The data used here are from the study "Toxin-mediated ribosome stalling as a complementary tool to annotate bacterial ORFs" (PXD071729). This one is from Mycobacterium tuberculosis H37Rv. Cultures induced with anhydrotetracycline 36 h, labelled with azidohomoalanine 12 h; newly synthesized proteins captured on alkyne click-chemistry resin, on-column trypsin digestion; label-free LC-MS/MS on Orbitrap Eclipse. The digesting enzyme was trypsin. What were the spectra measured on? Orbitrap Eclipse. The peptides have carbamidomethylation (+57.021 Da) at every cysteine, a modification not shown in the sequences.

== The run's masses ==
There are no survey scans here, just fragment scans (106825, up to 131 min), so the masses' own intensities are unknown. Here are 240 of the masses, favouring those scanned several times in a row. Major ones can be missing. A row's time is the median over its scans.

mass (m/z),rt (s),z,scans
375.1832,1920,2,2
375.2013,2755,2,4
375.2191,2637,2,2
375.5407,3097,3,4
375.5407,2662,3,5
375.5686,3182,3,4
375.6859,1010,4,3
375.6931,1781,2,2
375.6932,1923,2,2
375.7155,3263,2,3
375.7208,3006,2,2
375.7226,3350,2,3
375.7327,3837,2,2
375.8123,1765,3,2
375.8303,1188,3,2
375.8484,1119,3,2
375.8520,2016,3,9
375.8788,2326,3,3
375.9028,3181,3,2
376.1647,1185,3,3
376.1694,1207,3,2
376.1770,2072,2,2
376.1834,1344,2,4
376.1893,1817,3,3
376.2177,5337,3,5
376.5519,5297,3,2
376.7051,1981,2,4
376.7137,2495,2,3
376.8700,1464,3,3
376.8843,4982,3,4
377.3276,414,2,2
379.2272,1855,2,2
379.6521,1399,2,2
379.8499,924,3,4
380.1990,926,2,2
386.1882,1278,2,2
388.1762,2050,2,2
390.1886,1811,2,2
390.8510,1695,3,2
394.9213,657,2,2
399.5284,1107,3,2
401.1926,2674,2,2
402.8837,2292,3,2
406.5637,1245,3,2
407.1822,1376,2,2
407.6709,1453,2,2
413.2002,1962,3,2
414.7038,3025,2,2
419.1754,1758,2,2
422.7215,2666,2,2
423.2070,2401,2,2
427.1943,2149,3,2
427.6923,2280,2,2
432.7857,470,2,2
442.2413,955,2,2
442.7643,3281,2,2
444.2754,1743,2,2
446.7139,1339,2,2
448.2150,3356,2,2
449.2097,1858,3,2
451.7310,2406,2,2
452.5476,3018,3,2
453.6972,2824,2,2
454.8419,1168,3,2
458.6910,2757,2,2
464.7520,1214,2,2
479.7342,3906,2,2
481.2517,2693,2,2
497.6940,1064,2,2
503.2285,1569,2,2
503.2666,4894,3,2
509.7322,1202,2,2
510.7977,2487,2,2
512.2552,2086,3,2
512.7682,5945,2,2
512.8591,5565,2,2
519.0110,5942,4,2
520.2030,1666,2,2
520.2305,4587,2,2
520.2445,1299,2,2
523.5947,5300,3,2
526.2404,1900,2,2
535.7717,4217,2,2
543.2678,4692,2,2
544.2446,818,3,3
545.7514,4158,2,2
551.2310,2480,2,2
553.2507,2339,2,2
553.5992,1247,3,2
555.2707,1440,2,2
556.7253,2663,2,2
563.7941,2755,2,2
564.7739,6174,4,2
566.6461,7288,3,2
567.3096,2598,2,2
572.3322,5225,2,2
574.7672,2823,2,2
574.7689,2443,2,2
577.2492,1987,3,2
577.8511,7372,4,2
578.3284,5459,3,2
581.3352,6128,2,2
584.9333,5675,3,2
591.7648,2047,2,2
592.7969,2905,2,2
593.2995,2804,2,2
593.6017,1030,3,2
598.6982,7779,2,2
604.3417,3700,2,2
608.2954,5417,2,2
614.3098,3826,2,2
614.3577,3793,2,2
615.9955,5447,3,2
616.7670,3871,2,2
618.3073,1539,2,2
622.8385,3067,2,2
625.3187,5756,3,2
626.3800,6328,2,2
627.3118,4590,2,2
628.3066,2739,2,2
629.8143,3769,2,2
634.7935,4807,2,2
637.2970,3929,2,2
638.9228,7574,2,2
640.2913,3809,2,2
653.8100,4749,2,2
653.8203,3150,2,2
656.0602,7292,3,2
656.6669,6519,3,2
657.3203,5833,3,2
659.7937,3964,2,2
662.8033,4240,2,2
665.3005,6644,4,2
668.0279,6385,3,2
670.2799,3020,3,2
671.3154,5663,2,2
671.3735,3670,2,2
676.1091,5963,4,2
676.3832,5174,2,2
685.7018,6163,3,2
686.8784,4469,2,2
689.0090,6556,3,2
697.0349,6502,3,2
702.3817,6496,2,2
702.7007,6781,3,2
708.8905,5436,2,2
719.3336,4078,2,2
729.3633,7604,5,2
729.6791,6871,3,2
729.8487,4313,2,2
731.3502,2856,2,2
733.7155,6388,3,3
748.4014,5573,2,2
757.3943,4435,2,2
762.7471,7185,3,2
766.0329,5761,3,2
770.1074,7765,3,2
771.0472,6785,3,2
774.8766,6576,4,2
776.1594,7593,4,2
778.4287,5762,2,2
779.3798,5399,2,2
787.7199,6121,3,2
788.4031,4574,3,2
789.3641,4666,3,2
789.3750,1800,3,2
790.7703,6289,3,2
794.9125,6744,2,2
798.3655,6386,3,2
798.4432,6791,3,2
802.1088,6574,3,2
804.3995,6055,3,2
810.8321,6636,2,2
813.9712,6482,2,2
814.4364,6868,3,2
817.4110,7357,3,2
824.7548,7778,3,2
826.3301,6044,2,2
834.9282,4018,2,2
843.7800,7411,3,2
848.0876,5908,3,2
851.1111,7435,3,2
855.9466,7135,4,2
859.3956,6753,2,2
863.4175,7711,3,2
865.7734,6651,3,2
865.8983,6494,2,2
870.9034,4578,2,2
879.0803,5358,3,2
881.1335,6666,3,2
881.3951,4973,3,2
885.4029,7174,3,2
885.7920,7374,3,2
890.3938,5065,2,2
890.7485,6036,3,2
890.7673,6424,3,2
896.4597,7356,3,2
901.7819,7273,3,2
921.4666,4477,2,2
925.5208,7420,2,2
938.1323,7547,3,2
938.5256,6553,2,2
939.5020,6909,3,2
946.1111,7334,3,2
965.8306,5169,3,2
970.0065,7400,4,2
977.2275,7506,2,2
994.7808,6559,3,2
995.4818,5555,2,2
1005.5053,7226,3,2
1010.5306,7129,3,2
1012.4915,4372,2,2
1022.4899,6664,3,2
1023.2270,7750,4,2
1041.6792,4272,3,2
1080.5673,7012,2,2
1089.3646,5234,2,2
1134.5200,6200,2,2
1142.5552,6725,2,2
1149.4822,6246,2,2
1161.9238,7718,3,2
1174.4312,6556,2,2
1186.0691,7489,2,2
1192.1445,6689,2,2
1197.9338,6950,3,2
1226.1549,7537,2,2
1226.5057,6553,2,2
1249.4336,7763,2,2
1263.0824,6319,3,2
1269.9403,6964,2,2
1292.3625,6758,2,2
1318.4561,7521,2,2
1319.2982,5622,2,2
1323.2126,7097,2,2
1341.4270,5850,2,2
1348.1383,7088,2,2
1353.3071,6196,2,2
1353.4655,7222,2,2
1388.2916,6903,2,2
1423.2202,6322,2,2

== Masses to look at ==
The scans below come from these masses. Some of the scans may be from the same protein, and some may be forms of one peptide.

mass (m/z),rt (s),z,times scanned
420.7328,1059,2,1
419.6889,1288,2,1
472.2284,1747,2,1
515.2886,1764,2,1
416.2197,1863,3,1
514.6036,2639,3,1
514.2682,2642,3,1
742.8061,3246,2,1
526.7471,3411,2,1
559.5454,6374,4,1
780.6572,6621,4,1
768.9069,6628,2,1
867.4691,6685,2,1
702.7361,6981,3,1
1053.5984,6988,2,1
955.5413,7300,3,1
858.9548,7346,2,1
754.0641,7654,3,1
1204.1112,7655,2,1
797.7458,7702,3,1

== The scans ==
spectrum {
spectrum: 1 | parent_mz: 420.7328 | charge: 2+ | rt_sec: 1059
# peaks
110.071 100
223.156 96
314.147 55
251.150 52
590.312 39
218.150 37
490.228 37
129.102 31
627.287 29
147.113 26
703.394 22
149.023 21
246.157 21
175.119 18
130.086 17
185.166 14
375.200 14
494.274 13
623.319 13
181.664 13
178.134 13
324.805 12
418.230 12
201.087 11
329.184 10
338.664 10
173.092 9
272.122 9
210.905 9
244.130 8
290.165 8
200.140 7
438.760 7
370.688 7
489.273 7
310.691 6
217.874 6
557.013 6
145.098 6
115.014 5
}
Fragment annotation: 110.071 -> Imm-H | 129.102 -> y1-H2O | 130.086 -> y1-NH3 | 145.098 -> internal-TA-CO | 147.113 -> y1 | 173.092 -> internal-TA | 200.140 -> y2-H2O | 201.087 -> internal-AE | 218.150 -> y2 | 223.156 -> a2 | 244.130 -> internal-TAA | 251.150 -> b2 | 272.122 -> internal-AAE | 329.184 -> y3-H2O | 418.230 -> y4 | 489.273 -> y5 | 494.274 -> b5 | 590.312 -> y6 | 623.319 -> b6 | 703.394 -> y7
Interpretation: HITAAEAK (secure, 99%)

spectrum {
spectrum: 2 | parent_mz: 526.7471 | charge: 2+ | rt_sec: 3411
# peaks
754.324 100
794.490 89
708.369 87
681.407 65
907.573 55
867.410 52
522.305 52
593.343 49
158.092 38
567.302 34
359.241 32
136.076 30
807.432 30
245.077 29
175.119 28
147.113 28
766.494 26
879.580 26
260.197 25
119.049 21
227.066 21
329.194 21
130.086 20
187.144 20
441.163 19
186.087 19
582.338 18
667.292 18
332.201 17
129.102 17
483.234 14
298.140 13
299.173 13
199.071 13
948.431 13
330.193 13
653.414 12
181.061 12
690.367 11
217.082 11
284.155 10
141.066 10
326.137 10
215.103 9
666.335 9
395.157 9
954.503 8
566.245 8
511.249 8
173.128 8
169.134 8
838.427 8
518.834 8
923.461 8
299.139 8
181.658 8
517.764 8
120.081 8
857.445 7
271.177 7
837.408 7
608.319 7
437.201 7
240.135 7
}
Fragment annotation: 158.092 -> a2 | 175.119 -> y1 | 186.087 -> b2 | 271.177 -> a3 | 299.173 -> b3 | 437.201 -> y3 | 566.245 -> y4 | 667.292 -> y5 | 754.324 -> y6 | 867.410 -> y7
Interpretation: NALSTEMMR (secure, 99%)
Apparently also in the isolation window: RQPVTVLLK (2+), giving 147.113 -> y1 | 260.197 -> y2 | 582.338 -> b5 | 681.407 -> b6 | 794.490 -> b7 | 907.573 -> b8

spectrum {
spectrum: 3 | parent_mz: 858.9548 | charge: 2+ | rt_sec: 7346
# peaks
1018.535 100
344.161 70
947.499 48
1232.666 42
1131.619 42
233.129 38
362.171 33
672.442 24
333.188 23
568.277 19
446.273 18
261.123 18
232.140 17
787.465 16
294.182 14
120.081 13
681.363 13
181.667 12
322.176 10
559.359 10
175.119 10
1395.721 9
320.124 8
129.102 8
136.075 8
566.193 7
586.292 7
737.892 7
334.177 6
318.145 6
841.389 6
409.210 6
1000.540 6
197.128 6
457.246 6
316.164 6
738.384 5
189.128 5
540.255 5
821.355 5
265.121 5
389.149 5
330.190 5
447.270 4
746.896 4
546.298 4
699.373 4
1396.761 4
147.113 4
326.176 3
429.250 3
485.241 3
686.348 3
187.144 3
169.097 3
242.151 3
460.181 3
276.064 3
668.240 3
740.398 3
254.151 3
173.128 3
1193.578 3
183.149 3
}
Fragment annotation: 136.075 -> Imm-Y | 175.119 -> y1 | 197.128 -> a2 | 232.140 -> y2 | 233.129 -> internal-PY-CO | 261.123 -> internal-PY | 265.121 -> internal-YT | 276.064 -> internal-CD | 294.182 -> a3 | 316.164 -> y3-NH3 | 322.176 -> b3 | 333.188 -> y3 | 344.161 -> internal-PYT-H2O | 362.171 -> internal-PYT | 389.149 -> internal-CDL | 429.250 -> y4-NH3 | 446.273 -> y4 | 457.246 -> a4 | 485.241 -> b4 | 559.359 -> y5 | 568.277 -> b5-H2O | 586.292 -> b5 | 672.442 -> y6 | 681.363 -> b6-H2O | 699.373 -> b6 | 737.892 -> y13-H2O 2+ | 738.384 -> y13-NH3 2+ | 746.896 -> y13 2+ | 787.465 -> y7 | 947.499 -> y8 | 1018.535 -> y9 | 1131.619 -> y10 | 1232.666 -> y11 | 1395.721 -> y12
Interpretation: (-17.03)-QIPYTLACDLLLTGR (secure, 99%)

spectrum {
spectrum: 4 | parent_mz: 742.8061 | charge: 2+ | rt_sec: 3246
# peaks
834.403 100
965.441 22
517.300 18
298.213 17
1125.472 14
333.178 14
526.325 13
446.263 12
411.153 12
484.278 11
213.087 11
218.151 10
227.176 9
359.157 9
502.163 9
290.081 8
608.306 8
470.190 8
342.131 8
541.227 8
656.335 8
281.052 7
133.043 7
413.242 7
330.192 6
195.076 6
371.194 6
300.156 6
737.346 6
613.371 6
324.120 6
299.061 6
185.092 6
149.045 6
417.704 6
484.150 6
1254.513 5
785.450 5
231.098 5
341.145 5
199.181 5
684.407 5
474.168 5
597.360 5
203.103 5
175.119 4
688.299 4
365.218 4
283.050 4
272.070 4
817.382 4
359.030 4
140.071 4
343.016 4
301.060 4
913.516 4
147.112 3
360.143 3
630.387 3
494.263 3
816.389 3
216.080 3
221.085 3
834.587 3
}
Fragment annotation: 133.043 -> Imm-C(cam) | 147.112 -> y1 | 203.103 -> a2 | 213.087 -> b2-H2O | 231.098 -> b2 | 272.070 -> internal-EC-H2O | 290.081 -> internal-EC | 341.145 -> internal-PEN | 342.131 -> b3-H2O | 360.143 -> b3 | 365.218 -> y3 | 417.704 -> y7 2+ | 470.190 -> internal-PENE | 494.263 -> y4 | 502.163 -> b4-H2O | 541.227 -> internal-PENEA | 608.306 -> y5 | 688.299 -> internal-PENEAF | 737.346 -> y6 | 816.389 -> y7-H2O | 817.382 -> y7-NH3 | 834.403 -> y7 | 965.441 -> y8 | 1125.472 -> y9 | 1254.513 -> y10
Interpretation: ETECMPENEAFK (secure, 98%)
Apparently also in the isolation window: SSPDADQTAPEVLR (2+), giving 175.119 -> y1 | 613.371 -> y5 | 684.407 -> y6 | 785.450 -> y7 | 913.516 -> y8

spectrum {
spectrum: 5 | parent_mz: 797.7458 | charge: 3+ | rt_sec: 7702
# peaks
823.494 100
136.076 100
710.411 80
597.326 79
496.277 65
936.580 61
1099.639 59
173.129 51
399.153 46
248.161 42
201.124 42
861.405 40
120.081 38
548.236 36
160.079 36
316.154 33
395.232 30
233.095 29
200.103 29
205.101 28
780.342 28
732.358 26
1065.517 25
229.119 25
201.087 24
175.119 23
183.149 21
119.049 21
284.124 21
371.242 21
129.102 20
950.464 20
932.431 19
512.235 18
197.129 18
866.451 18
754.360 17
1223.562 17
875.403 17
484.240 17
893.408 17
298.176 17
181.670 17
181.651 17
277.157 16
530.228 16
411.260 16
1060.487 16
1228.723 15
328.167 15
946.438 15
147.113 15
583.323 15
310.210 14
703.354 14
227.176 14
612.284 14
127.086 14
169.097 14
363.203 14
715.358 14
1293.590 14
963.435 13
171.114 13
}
Fragment annotation: 120.081 -> Imm-F | 129.102 -> y1-H2O | 136.076 -> Imm-Y | 147.113 -> y1 | 200.103 -> internal-AQ | 201.087 -> internal-AE | 201.124 -> internal-DL-CO | 205.101 -> a2 | 227.176 -> internal-LL | 229.119 -> internal-DL | 233.095 -> b2 | 248.161 -> y2 | 277.157 -> internal-YL | 316.154 -> internal-SDL | 395.232 -> y3 | 496.277 -> y4 | 548.236 -> internal-PTFSD | 597.326 -> y5 | 710.411 -> y6 | 823.494 -> y7 | 875.403 -> b8-H2O | 893.408 -> b8 | 936.580 -> y8 | 946.438 -> b9-H2O | 1099.639 -> y9
Interpretation: MTPTFSDLAEAQYLLLTTFTK (secure, 99%)

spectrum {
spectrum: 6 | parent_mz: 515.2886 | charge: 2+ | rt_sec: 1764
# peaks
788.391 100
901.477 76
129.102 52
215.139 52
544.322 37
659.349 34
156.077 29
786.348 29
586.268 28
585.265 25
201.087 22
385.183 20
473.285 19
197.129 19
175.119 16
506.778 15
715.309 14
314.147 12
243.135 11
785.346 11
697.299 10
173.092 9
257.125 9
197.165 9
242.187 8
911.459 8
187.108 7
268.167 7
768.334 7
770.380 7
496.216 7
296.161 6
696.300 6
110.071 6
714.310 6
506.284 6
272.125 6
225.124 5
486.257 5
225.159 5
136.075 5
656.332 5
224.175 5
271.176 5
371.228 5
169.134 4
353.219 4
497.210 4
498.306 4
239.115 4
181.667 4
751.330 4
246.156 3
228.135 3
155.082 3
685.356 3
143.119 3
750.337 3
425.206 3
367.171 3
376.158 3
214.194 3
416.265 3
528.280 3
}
Fragment annotation: 175.119 -> y1 | 214.194 -> a2 | 215.139 -> internal-LE-CO | 224.175 -> b2-H2O | 225.124 -> internal-LE-H2O | 225.159 -> b2-NH3 | 228.135 -> internal-GAV | 242.187 -> b2 | 243.135 -> internal-LE | 246.156 -> y2 | 353.219 -> b3-H2O | 371.228 -> b3 | 416.265 -> y4 | 473.285 -> y5 | 486.257 -> b4 | 506.284 -> parent-H2O 2+ | 506.778 -> parent-NH3 2+ | 544.322 -> y6 | 659.349 -> y7 | 685.356 -> b7 | 770.380 -> y8-H2O | 788.391 -> y8 | 901.477 -> y9
Interpretation: KLEDAGAVAR (secure, 99%)

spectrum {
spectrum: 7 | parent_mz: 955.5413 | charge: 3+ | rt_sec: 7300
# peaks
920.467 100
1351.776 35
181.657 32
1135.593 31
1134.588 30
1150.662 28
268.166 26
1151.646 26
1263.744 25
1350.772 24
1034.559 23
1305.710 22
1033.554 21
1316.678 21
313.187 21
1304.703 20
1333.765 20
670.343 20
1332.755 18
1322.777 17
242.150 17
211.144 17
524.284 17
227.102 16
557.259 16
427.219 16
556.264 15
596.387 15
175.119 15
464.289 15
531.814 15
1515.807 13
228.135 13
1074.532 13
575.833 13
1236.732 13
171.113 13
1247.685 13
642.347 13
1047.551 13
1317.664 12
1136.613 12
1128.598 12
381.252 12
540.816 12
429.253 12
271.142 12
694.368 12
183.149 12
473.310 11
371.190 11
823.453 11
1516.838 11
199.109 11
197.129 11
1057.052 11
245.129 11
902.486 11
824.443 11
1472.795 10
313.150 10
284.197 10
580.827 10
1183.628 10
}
Fragment annotation: 175.119 -> y1 | 228.135 -> b3 | 268.166 -> internal-PLG | 284.197 -> internal-AVL | 381.252 -> internal-PLGL | 575.833 -> b12 2+ | 596.387 -> b6 | 694.368 -> y5 | 920.467 -> y7 | 1033.554 -> y8 | 1034.559 -> y8 iso1 | 1134.588 -> y9 | 1135.593 -> y9 iso1 | 1150.662 -> b12 | 1247.685 -> y10 | 1263.744 -> b13 | 1304.703 -> y11 | 1305.710 -> y11 iso1 | 1322.777 -> a14 | 1332.755 -> b14-H2O | 1333.765 -> b14-H2O iso1 | 1350.772 -> b14 | 1351.776 -> b14 iso1
Interpretation: VGAVLRPEVSAALSPLGLTLPEFVCLR (probable, 90%)

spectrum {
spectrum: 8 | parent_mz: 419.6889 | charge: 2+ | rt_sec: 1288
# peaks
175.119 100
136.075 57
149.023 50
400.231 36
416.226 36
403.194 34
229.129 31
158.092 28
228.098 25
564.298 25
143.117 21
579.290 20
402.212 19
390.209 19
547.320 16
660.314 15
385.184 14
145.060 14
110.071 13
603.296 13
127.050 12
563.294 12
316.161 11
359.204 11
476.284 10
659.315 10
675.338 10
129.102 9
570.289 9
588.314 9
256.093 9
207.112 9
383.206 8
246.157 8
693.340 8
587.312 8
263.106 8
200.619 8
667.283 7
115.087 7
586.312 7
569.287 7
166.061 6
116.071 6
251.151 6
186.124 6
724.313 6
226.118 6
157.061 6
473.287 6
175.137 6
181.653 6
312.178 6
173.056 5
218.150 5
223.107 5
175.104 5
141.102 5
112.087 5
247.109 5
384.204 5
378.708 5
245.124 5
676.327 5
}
Fragment annotation: 112.087 -> Imm-R-NH3 | 136.075 -> Imm-Y | 145.060 -> a2 | 158.092 -> y1-NH3 | 173.056 -> b2 | 175.119 -> y1 | 245.124 -> y2-NH3 | 359.204 -> y3 | 416.226 -> y4 | 579.290 -> y5
Interpretation: DGSYGPSR (secure, 98%)

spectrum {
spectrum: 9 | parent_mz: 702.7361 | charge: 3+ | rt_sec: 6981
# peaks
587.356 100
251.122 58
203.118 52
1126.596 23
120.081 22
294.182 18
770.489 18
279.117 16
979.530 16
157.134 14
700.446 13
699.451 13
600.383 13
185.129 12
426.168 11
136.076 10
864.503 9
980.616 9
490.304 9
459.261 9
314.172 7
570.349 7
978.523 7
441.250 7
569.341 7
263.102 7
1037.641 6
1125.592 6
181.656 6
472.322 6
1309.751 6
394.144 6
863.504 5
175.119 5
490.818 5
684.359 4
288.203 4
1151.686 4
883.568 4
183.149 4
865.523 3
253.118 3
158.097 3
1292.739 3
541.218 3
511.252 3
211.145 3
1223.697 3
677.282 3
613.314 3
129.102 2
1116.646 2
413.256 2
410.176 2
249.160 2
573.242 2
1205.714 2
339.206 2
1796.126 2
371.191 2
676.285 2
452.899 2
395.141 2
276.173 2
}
Fragment annotation: 157.134 -> a2 | 175.119 -> y1 | 185.129 -> b2 | 288.203 -> y2 | 314.172 -> b3 | 339.206 -> internal-GPLA | 371.191 -> internal-LADA | 472.322 -> y4 | 490.818 -> y9 2+ | 600.383 -> y5 | 613.314 -> b6 | 684.359 -> b7 | 699.451 -> y6 | 770.489 -> y7 | 883.568 -> y8 | 980.616 -> y9 | 1037.641 -> y10 | 1126.596 -> b12 | 1151.686 -> y11 | 1205.714 -> y12-NH3 | 1292.739 -> y13-NH3 | 1309.751 -> y13
Interpretation: ALELADAISANGPLAVQAILR (secure, 99%)
Apparently also in the isolation window: FMFDYIPPVFK (2+), giving 279.117 -> b2 | 294.182 -> y2 | 490.304 -> y4 | 587.356 -> y5 | 863.504 -> y7 | 978.523 -> y8 | 1125.592 -> y9

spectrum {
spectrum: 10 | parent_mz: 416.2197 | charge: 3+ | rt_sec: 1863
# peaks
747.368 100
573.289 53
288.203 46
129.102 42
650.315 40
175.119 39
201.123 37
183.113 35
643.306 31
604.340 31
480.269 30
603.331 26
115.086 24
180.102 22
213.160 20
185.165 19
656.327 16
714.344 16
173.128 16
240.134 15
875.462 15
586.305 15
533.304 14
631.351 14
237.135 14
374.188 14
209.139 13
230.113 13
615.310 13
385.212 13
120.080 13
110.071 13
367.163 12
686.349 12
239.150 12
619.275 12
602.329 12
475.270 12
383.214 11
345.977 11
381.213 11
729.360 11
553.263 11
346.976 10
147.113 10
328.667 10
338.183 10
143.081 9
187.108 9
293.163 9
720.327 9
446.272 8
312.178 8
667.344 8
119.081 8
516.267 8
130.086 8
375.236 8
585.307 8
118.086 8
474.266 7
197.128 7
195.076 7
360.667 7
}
Fragment annotation: 115.086 -> a2 | 120.080 -> Imm-F | 129.102 -> y1-H2O | 130.086 -> y1-NH3 | 143.081 -> b2 | 147.113 -> y1 | 367.163 -> internal-PPGD | 374.188 -> y7 2+ | 381.213 -> y3 | 553.263 -> y5 | 650.315 -> y6 | 729.360 -> y7-H2O | 747.368 -> y7 | 875.462 -> y8
Interpretation: AATQKPPGDSFK (secure, 99%)

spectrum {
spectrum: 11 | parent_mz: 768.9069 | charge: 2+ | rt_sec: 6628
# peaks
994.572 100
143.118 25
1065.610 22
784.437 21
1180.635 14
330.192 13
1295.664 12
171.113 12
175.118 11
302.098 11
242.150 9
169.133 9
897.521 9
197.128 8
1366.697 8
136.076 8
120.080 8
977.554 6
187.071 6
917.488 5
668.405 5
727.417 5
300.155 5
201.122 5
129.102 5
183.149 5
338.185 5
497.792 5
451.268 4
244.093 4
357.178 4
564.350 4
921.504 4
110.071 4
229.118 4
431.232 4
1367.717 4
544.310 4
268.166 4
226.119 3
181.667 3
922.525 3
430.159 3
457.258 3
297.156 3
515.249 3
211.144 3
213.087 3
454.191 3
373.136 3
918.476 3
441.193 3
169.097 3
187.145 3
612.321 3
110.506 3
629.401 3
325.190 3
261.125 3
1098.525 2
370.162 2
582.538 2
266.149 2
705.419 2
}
Fragment annotation: 136.076 -> Imm-Y | 143.118 -> a2 | 169.097 -> internal-AP | 171.113 -> b2 | 175.118 -> y1 | 183.149 -> internal-PL-CO | 187.071 -> internal-AD | 211.144 -> internal-PL | 242.150 -> b3 | 268.166 -> internal-PLG | 300.155 -> internal-LAD | 302.098 -> internal-ADD | 338.185 -> y2 | 357.178 -> b4 | 373.136 -> internal-ADDA | 431.232 -> internal-PLGY | 451.268 -> y3 | 454.191 -> b5-H2O | 497.792 -> y8 2+ | 544.310 -> internal-PLGYL | 564.350 -> y4 | 727.417 -> y5 | 784.437 -> y6 | 897.521 -> y7 | 977.554 -> y8-NH3 | 994.572 -> y8 | 1065.610 -> y9 | 1180.635 -> y10 | 1295.664 -> y11 | 1366.697 -> y12
Interpretation: GLADDAPLGYLLYR (secure, 99%)

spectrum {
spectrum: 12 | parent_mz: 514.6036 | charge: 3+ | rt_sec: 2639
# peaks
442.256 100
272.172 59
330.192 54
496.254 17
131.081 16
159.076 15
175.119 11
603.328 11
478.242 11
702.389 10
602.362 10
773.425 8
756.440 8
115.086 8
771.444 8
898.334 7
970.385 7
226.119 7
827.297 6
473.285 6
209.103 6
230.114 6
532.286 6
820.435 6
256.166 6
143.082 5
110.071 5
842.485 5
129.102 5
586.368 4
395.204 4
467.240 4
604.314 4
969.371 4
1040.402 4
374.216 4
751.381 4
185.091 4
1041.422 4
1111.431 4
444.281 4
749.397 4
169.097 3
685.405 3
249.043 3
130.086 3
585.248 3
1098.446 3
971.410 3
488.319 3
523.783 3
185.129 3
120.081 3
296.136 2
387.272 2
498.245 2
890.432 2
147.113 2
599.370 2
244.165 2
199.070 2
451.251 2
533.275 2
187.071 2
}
Fragment annotation: 110.071 -> Imm-H | 175.119 -> y1 | 209.103 -> b2 | 296.136 -> b3 | 387.272 -> y3 | 395.204 -> b4 | 478.242 -> b5-H2O | 488.319 -> y4 | 496.254 -> b5 | 602.362 -> y5 | 749.397 -> y6 | 756.440 -> y7-CH4SO | 820.435 -> y7
Interpretation: HASVTPQAM(+15.99)NTVLR isolated at M+1 (secure, 99%)

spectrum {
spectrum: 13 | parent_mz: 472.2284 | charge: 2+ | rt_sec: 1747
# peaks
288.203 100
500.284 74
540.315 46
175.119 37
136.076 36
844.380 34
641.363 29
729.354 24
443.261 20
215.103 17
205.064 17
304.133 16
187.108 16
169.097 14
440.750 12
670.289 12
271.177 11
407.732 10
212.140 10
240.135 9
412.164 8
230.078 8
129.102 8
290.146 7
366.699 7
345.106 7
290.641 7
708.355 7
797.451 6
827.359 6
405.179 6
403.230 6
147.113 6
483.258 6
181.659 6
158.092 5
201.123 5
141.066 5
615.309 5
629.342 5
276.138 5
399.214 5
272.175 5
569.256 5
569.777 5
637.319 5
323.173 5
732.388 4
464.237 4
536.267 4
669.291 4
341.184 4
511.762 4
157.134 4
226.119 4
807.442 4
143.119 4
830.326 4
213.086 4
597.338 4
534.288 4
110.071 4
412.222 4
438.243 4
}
Fragment annotation: 158.092 -> y1-NH3 | 175.119 -> y1 | 187.108 -> a2 | 213.086 -> internal-DP | 215.103 -> b2 | 230.078 -> internal-DN | 271.177 -> y2-NH3 | 288.203 -> y2 | 345.106 -> internal-DND | 403.230 -> y3 | 483.258 -> y4-NH3 | 500.284 -> y4 | 615.309 -> y5 | 729.354 -> y6 | 827.359 -> y7-NH3 | 844.380 -> y7
Interpretation: VDNDPDIR (secure, 99%)

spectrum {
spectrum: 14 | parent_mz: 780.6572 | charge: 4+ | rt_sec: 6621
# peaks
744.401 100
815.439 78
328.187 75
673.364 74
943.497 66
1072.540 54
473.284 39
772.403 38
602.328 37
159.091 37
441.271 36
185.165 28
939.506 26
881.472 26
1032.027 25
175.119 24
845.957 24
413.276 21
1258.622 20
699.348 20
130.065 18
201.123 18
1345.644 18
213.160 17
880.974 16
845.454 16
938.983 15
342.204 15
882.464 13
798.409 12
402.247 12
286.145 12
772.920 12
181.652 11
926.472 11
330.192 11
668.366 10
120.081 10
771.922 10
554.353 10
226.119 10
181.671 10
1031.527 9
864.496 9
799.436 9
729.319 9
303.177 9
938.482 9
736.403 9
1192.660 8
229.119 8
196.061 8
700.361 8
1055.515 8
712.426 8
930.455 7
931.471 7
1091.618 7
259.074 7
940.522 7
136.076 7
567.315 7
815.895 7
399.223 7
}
Fragment annotation: 136.076 -> Imm-Y | 175.119 -> y1 | 473.284 -> y8-H2O 2+ | 699.348 -> b7 | 798.409 -> b8 | 864.496 -> y7 | 939.506 -> y17 2+ | 1091.618 -> y10 | 1192.660 -> y11
Interpretation: GRPTSEAVEATAAILDESQTGAVYDAIVKR isolated at M+1 (uncertain, 60%)

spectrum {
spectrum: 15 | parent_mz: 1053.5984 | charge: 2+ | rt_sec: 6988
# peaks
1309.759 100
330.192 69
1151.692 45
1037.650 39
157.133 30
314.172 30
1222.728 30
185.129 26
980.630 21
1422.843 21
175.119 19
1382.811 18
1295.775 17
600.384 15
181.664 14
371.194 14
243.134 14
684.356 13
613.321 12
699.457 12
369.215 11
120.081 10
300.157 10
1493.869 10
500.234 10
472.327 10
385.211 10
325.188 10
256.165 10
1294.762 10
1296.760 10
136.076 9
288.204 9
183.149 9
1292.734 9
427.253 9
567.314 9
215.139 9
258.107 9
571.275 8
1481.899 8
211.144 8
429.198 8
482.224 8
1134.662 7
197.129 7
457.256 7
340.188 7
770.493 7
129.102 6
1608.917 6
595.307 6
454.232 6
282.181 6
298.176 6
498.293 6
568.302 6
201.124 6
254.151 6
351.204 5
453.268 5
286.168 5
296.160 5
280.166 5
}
The same neutral mass as scan 9, at another charge and at about the same time. The peaks in common include scan 9's y4, y5, y6, y7, y9, y10, y11 and y13.
Fragment annotation: 157.133 -> a2 | 175.119 -> y1 | 183.149 -> internal-PL-CO | 185.129 -> b2 | 201.124 -> internal-IS | 211.144 -> internal-PL | 215.139 -> internal-LE-CO | 243.134 -> internal-LE | 258.107 -> internal-ADA | 282.181 -> internal-PLA | 288.204 -> y2 | 296.160 -> b3-H2O | 300.157 -> internal-LAD | 314.172 -> b3 | 371.194 -> internal-LADA | 427.253 -> b4 | 429.198 -> internal-ELAD | 472.327 -> y4 | 498.293 -> b5 | 595.307 -> b6-H2O | 600.384 -> y5 | 613.321 -> b6 | 684.356 -> b7 | 699.457 -> y6 | 770.493 -> y7 | 980.630 -> y9 | 1037.650 -> y10 | 1134.662 -> y11-NH3 | 1151.692 -> y11 | 1222.728 -> y12 | 1292.734 -> y13-NH3 | 1309.759 -> y13 | 1422.843 -> y14 | 1493.869 -> y15 | 1608.917 -> y16
Interpretation: ALELADAISANGPLAVQAILR (secure, 99%)

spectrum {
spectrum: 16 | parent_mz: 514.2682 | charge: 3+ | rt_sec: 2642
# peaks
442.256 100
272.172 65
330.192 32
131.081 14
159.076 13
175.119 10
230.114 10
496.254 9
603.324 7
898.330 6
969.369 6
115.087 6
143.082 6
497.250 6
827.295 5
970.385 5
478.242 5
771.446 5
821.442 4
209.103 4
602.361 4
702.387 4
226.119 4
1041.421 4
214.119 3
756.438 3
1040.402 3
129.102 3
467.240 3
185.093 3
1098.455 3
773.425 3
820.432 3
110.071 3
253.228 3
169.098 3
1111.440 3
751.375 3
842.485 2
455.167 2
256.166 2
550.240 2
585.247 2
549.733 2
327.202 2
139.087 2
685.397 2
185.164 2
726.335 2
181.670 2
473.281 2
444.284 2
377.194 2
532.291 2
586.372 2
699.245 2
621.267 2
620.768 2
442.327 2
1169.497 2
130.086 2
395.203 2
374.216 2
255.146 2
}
Fragment annotation: 110.071 -> Imm-H | 175.119 -> y1 | 209.103 -> b2 | 377.194 -> b4-H2O | 395.203 -> b4 | 478.242 -> b5-H2O | 496.254 -> b5 | 602.361 -> y5 | 685.397 -> y6-CH4SO | 756.438 -> y7-CH4SO | 820.432 -> y7
Interpretation: HASVTPQAM(+15.99)NTVLR (probable, 90%)

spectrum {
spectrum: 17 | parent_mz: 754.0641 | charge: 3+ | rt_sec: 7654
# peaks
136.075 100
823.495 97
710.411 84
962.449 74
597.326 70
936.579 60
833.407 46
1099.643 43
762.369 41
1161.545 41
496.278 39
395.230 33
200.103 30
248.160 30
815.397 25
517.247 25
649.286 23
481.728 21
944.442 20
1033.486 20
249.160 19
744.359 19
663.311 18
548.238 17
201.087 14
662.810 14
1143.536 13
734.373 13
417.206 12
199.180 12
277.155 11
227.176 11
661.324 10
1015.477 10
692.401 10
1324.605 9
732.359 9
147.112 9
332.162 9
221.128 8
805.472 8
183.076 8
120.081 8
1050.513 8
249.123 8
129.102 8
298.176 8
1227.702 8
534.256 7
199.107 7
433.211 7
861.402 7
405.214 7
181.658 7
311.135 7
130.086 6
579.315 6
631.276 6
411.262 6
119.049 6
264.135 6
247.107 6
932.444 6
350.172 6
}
Relative to scan 5, the neutral mass is about 131.05 Da lighter. The peaks in common include that scan's y2, y3, y4, y5, y6, y7, y8 and y9. Moved by the same mass: that scan's b8 to 762.369 (b7 here).
Fragment annotation: 120.081 -> Imm-F | 129.102 -> y1-H2O | 130.086 -> y1-NH3 | 136.075 -> Imm-Y | 147.112 -> y1 | 183.076 -> internal-AE-H2O | 199.107 -> b2 | 199.180 -> internal-LL-CO | 200.103 -> internal-AQ | 201.087 -> internal-AE | 221.128 -> internal-TF-CO | 227.176 -> internal-LL | 248.160 -> y2 | 249.123 -> internal-TF | 249.160 -> internal-YL-CO | 277.155 -> internal-YL | 332.162 -> internal-TTF-H2O | 350.172 -> internal-TTF | 395.230 -> y3 | 405.214 -> internal-QYL | 433.211 -> internal-PTFS | 496.278 -> y4 | 534.256 -> b5 | 548.238 -> internal-PTFSD | 579.315 -> y5-H2O | 597.326 -> y5 | 631.276 -> b6-H2O | 649.286 -> b6 | 661.324 -> internal-PTFSDL | 692.401 -> y6-H2O | 710.411 -> y6 | 734.373 -> a7 | 744.359 -> b7-H2O | 762.369 -> b7 | 815.397 -> b8-H2O | 823.495 -> y7 | 833.407 -> b8 | 936.579 -> y8 | 944.442 -> b9-H2O | 962.449 -> b9 | 1015.477 -> b10-H2O | 1033.486 -> b10 | 1099.643 -> y9 | 1143.536 -> b11-H2O | 1161.545 -> b11 | 1227.702 -> y10 | 1324.605 -> b12
Interpretation: TPTFSDLAEAQYLLLTTFTK (probable, 95%)

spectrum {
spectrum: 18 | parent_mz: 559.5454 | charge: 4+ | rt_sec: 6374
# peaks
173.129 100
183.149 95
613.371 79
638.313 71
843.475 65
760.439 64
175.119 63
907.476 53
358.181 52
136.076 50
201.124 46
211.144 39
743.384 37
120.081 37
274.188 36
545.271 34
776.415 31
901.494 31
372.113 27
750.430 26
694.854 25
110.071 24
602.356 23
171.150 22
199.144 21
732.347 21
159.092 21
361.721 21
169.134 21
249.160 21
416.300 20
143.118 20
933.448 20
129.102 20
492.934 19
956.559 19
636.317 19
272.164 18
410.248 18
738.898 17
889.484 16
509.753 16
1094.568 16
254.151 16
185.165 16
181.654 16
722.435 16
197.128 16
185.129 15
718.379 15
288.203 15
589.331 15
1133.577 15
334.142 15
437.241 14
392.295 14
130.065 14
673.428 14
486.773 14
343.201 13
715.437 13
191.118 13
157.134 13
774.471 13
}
Fragment annotation: 159.092 -> Imm-W | 175.119 -> y1 | 509.753 -> y9 2+ | 545.271 -> y10 2+ | 638.313 -> y11 2+ | 694.854 -> y12 2+ | 722.435 -> a7 | 743.384 -> y13 2+ | 750.430 -> b7
Interpretation: DGRPKPVPIWAALDTDRGDR (probable, 90%)

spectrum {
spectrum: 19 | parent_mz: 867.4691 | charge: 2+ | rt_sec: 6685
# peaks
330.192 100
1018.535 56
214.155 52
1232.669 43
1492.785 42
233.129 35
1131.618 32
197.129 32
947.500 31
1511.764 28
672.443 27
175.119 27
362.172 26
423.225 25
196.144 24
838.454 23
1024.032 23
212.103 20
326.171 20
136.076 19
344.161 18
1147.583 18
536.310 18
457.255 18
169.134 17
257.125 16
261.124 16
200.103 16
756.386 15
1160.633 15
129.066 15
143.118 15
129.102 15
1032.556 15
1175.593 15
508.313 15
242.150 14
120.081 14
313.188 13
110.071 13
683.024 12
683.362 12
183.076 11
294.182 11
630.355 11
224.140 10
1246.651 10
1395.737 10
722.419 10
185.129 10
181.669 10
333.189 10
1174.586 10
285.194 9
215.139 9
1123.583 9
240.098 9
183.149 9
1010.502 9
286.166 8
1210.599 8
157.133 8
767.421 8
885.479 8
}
Against scan 3, this peptide measures about 17.03 Da heavier. The peaks in common include that scan's y1, y3, y6, y8, y9, y10, y11 and y12.
Fragment annotation: 136.076 -> Imm-Y | 175.119 -> y1 | 214.155 -> a2 | 224.140 -> b2-H2O | 242.150 -> b2 | 333.189 -> y3 | 344.161 -> internal-PYT-H2O | 362.172 -> internal-PYT | 672.443 -> y6 | 947.500 -> y8 | 1018.535 -> y9 | 1131.618 -> y10 | 1232.669 -> y11 | 1395.737 -> y12 | 1492.785 -> y13
Interpretation: QIPYTLACDLLLTGR (secure, 99%)

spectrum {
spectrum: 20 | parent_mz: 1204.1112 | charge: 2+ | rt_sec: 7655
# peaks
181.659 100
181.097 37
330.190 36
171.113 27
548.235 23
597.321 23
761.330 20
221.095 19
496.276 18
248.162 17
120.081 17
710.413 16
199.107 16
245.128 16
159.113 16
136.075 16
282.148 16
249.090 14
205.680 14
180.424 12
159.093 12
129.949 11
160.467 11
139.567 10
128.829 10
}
Relative to scan 5, the neutral mass is about 15.99 Da heavier. Shared peaks include that scan's y2, y4, y5 and y6. Shifted by that mass: that scan's b2 to 249.090.
Fragment annotation: 120.081 -> Imm-F | 136.075 -> Imm-Y | 221.095 -> a2 | 248.162 -> y2 | 249.090 -> b2 | 496.276 -> y4 | 548.235 -> internal-PTFSD | 597.321 -> y5 | 710.413 -> y6
Interpretation: M(+15.99)TPTFSDLAEAQYLLLTTFTK (probable, 90%)

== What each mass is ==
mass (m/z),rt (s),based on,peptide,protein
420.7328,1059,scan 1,HITAAEAK,echA19
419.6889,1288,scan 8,DGSYGPSR,echA19
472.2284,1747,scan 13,VDNDPDIR,echA19
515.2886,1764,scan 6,KLEDAGAVAR,Rv2887
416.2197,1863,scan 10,AATQKPPGDSFK,echA19
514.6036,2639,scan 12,HASVTPQAM(+15.99)NTVLR isolated at M+1,Rv2887
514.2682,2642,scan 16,HASVTPQAM(+15.99)NTVLR,Rv2887
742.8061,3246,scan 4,ETECMPENEAFK,echA19
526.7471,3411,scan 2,NALSTEMMR,echA19
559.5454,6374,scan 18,DGRPKPVPIWAALDTDRGDR,Conserved protein (O86340)
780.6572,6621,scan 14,GRPTSEAVEATAAILDESQTGAVYDAIVKR isolated at M+1 (uncertain),"Conserved protein (O86340), if the peptide is right"
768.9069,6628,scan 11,GLADDAPLGYLLYR,Rv2887
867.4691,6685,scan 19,QIPYTLACDLLLTGR,echA19
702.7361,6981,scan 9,ALELADAISANGPLAVQAILR,echA19
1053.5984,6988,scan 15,ALELADAISANGPLAVQAILR,echA19
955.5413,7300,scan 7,VGAVLRPEVSAALSPLGLTLPEFVCLR,Rv2887
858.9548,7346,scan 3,(-17.03)-QIPYTLACDLLLTGR,echA19
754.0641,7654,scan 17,TPTFSDLAEAQYLLLTTFTK,Conserved protein (O86340)
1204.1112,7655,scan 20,M(+15.99)TPTFSDLAEAQYLLLTTFTK,Conserved protein (O86340)
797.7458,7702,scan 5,MTPTFSDLAEAQYLLLTTFTK,Conserved protein (O86340)

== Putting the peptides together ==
- Scans 1, 2, 3, 4, 8, 9, 10, 13, 15 and 19: 8 peptides of Enoyl-CoA hydratase EchA19 (echA19, O53561). These scans cover residues 30-38, 47-54, 73-92, 158-180, 198-218 and 222-233 of its 266 residues.
- Scans 5, 17, 18 and 20: 3 peptides of Conserved protein (Rv2061c, O86340). These scans cover residues 1-41 of its 134 residues. Scan 14 may belong here too.
- Scans 6, 7, 11, 12 and 16: 4 peptides of HTH-type transcriptional repressor Rv2887 (Rv2887, P9WME9). These scans cover residues 2-42 and 58-81 of its 139 residues.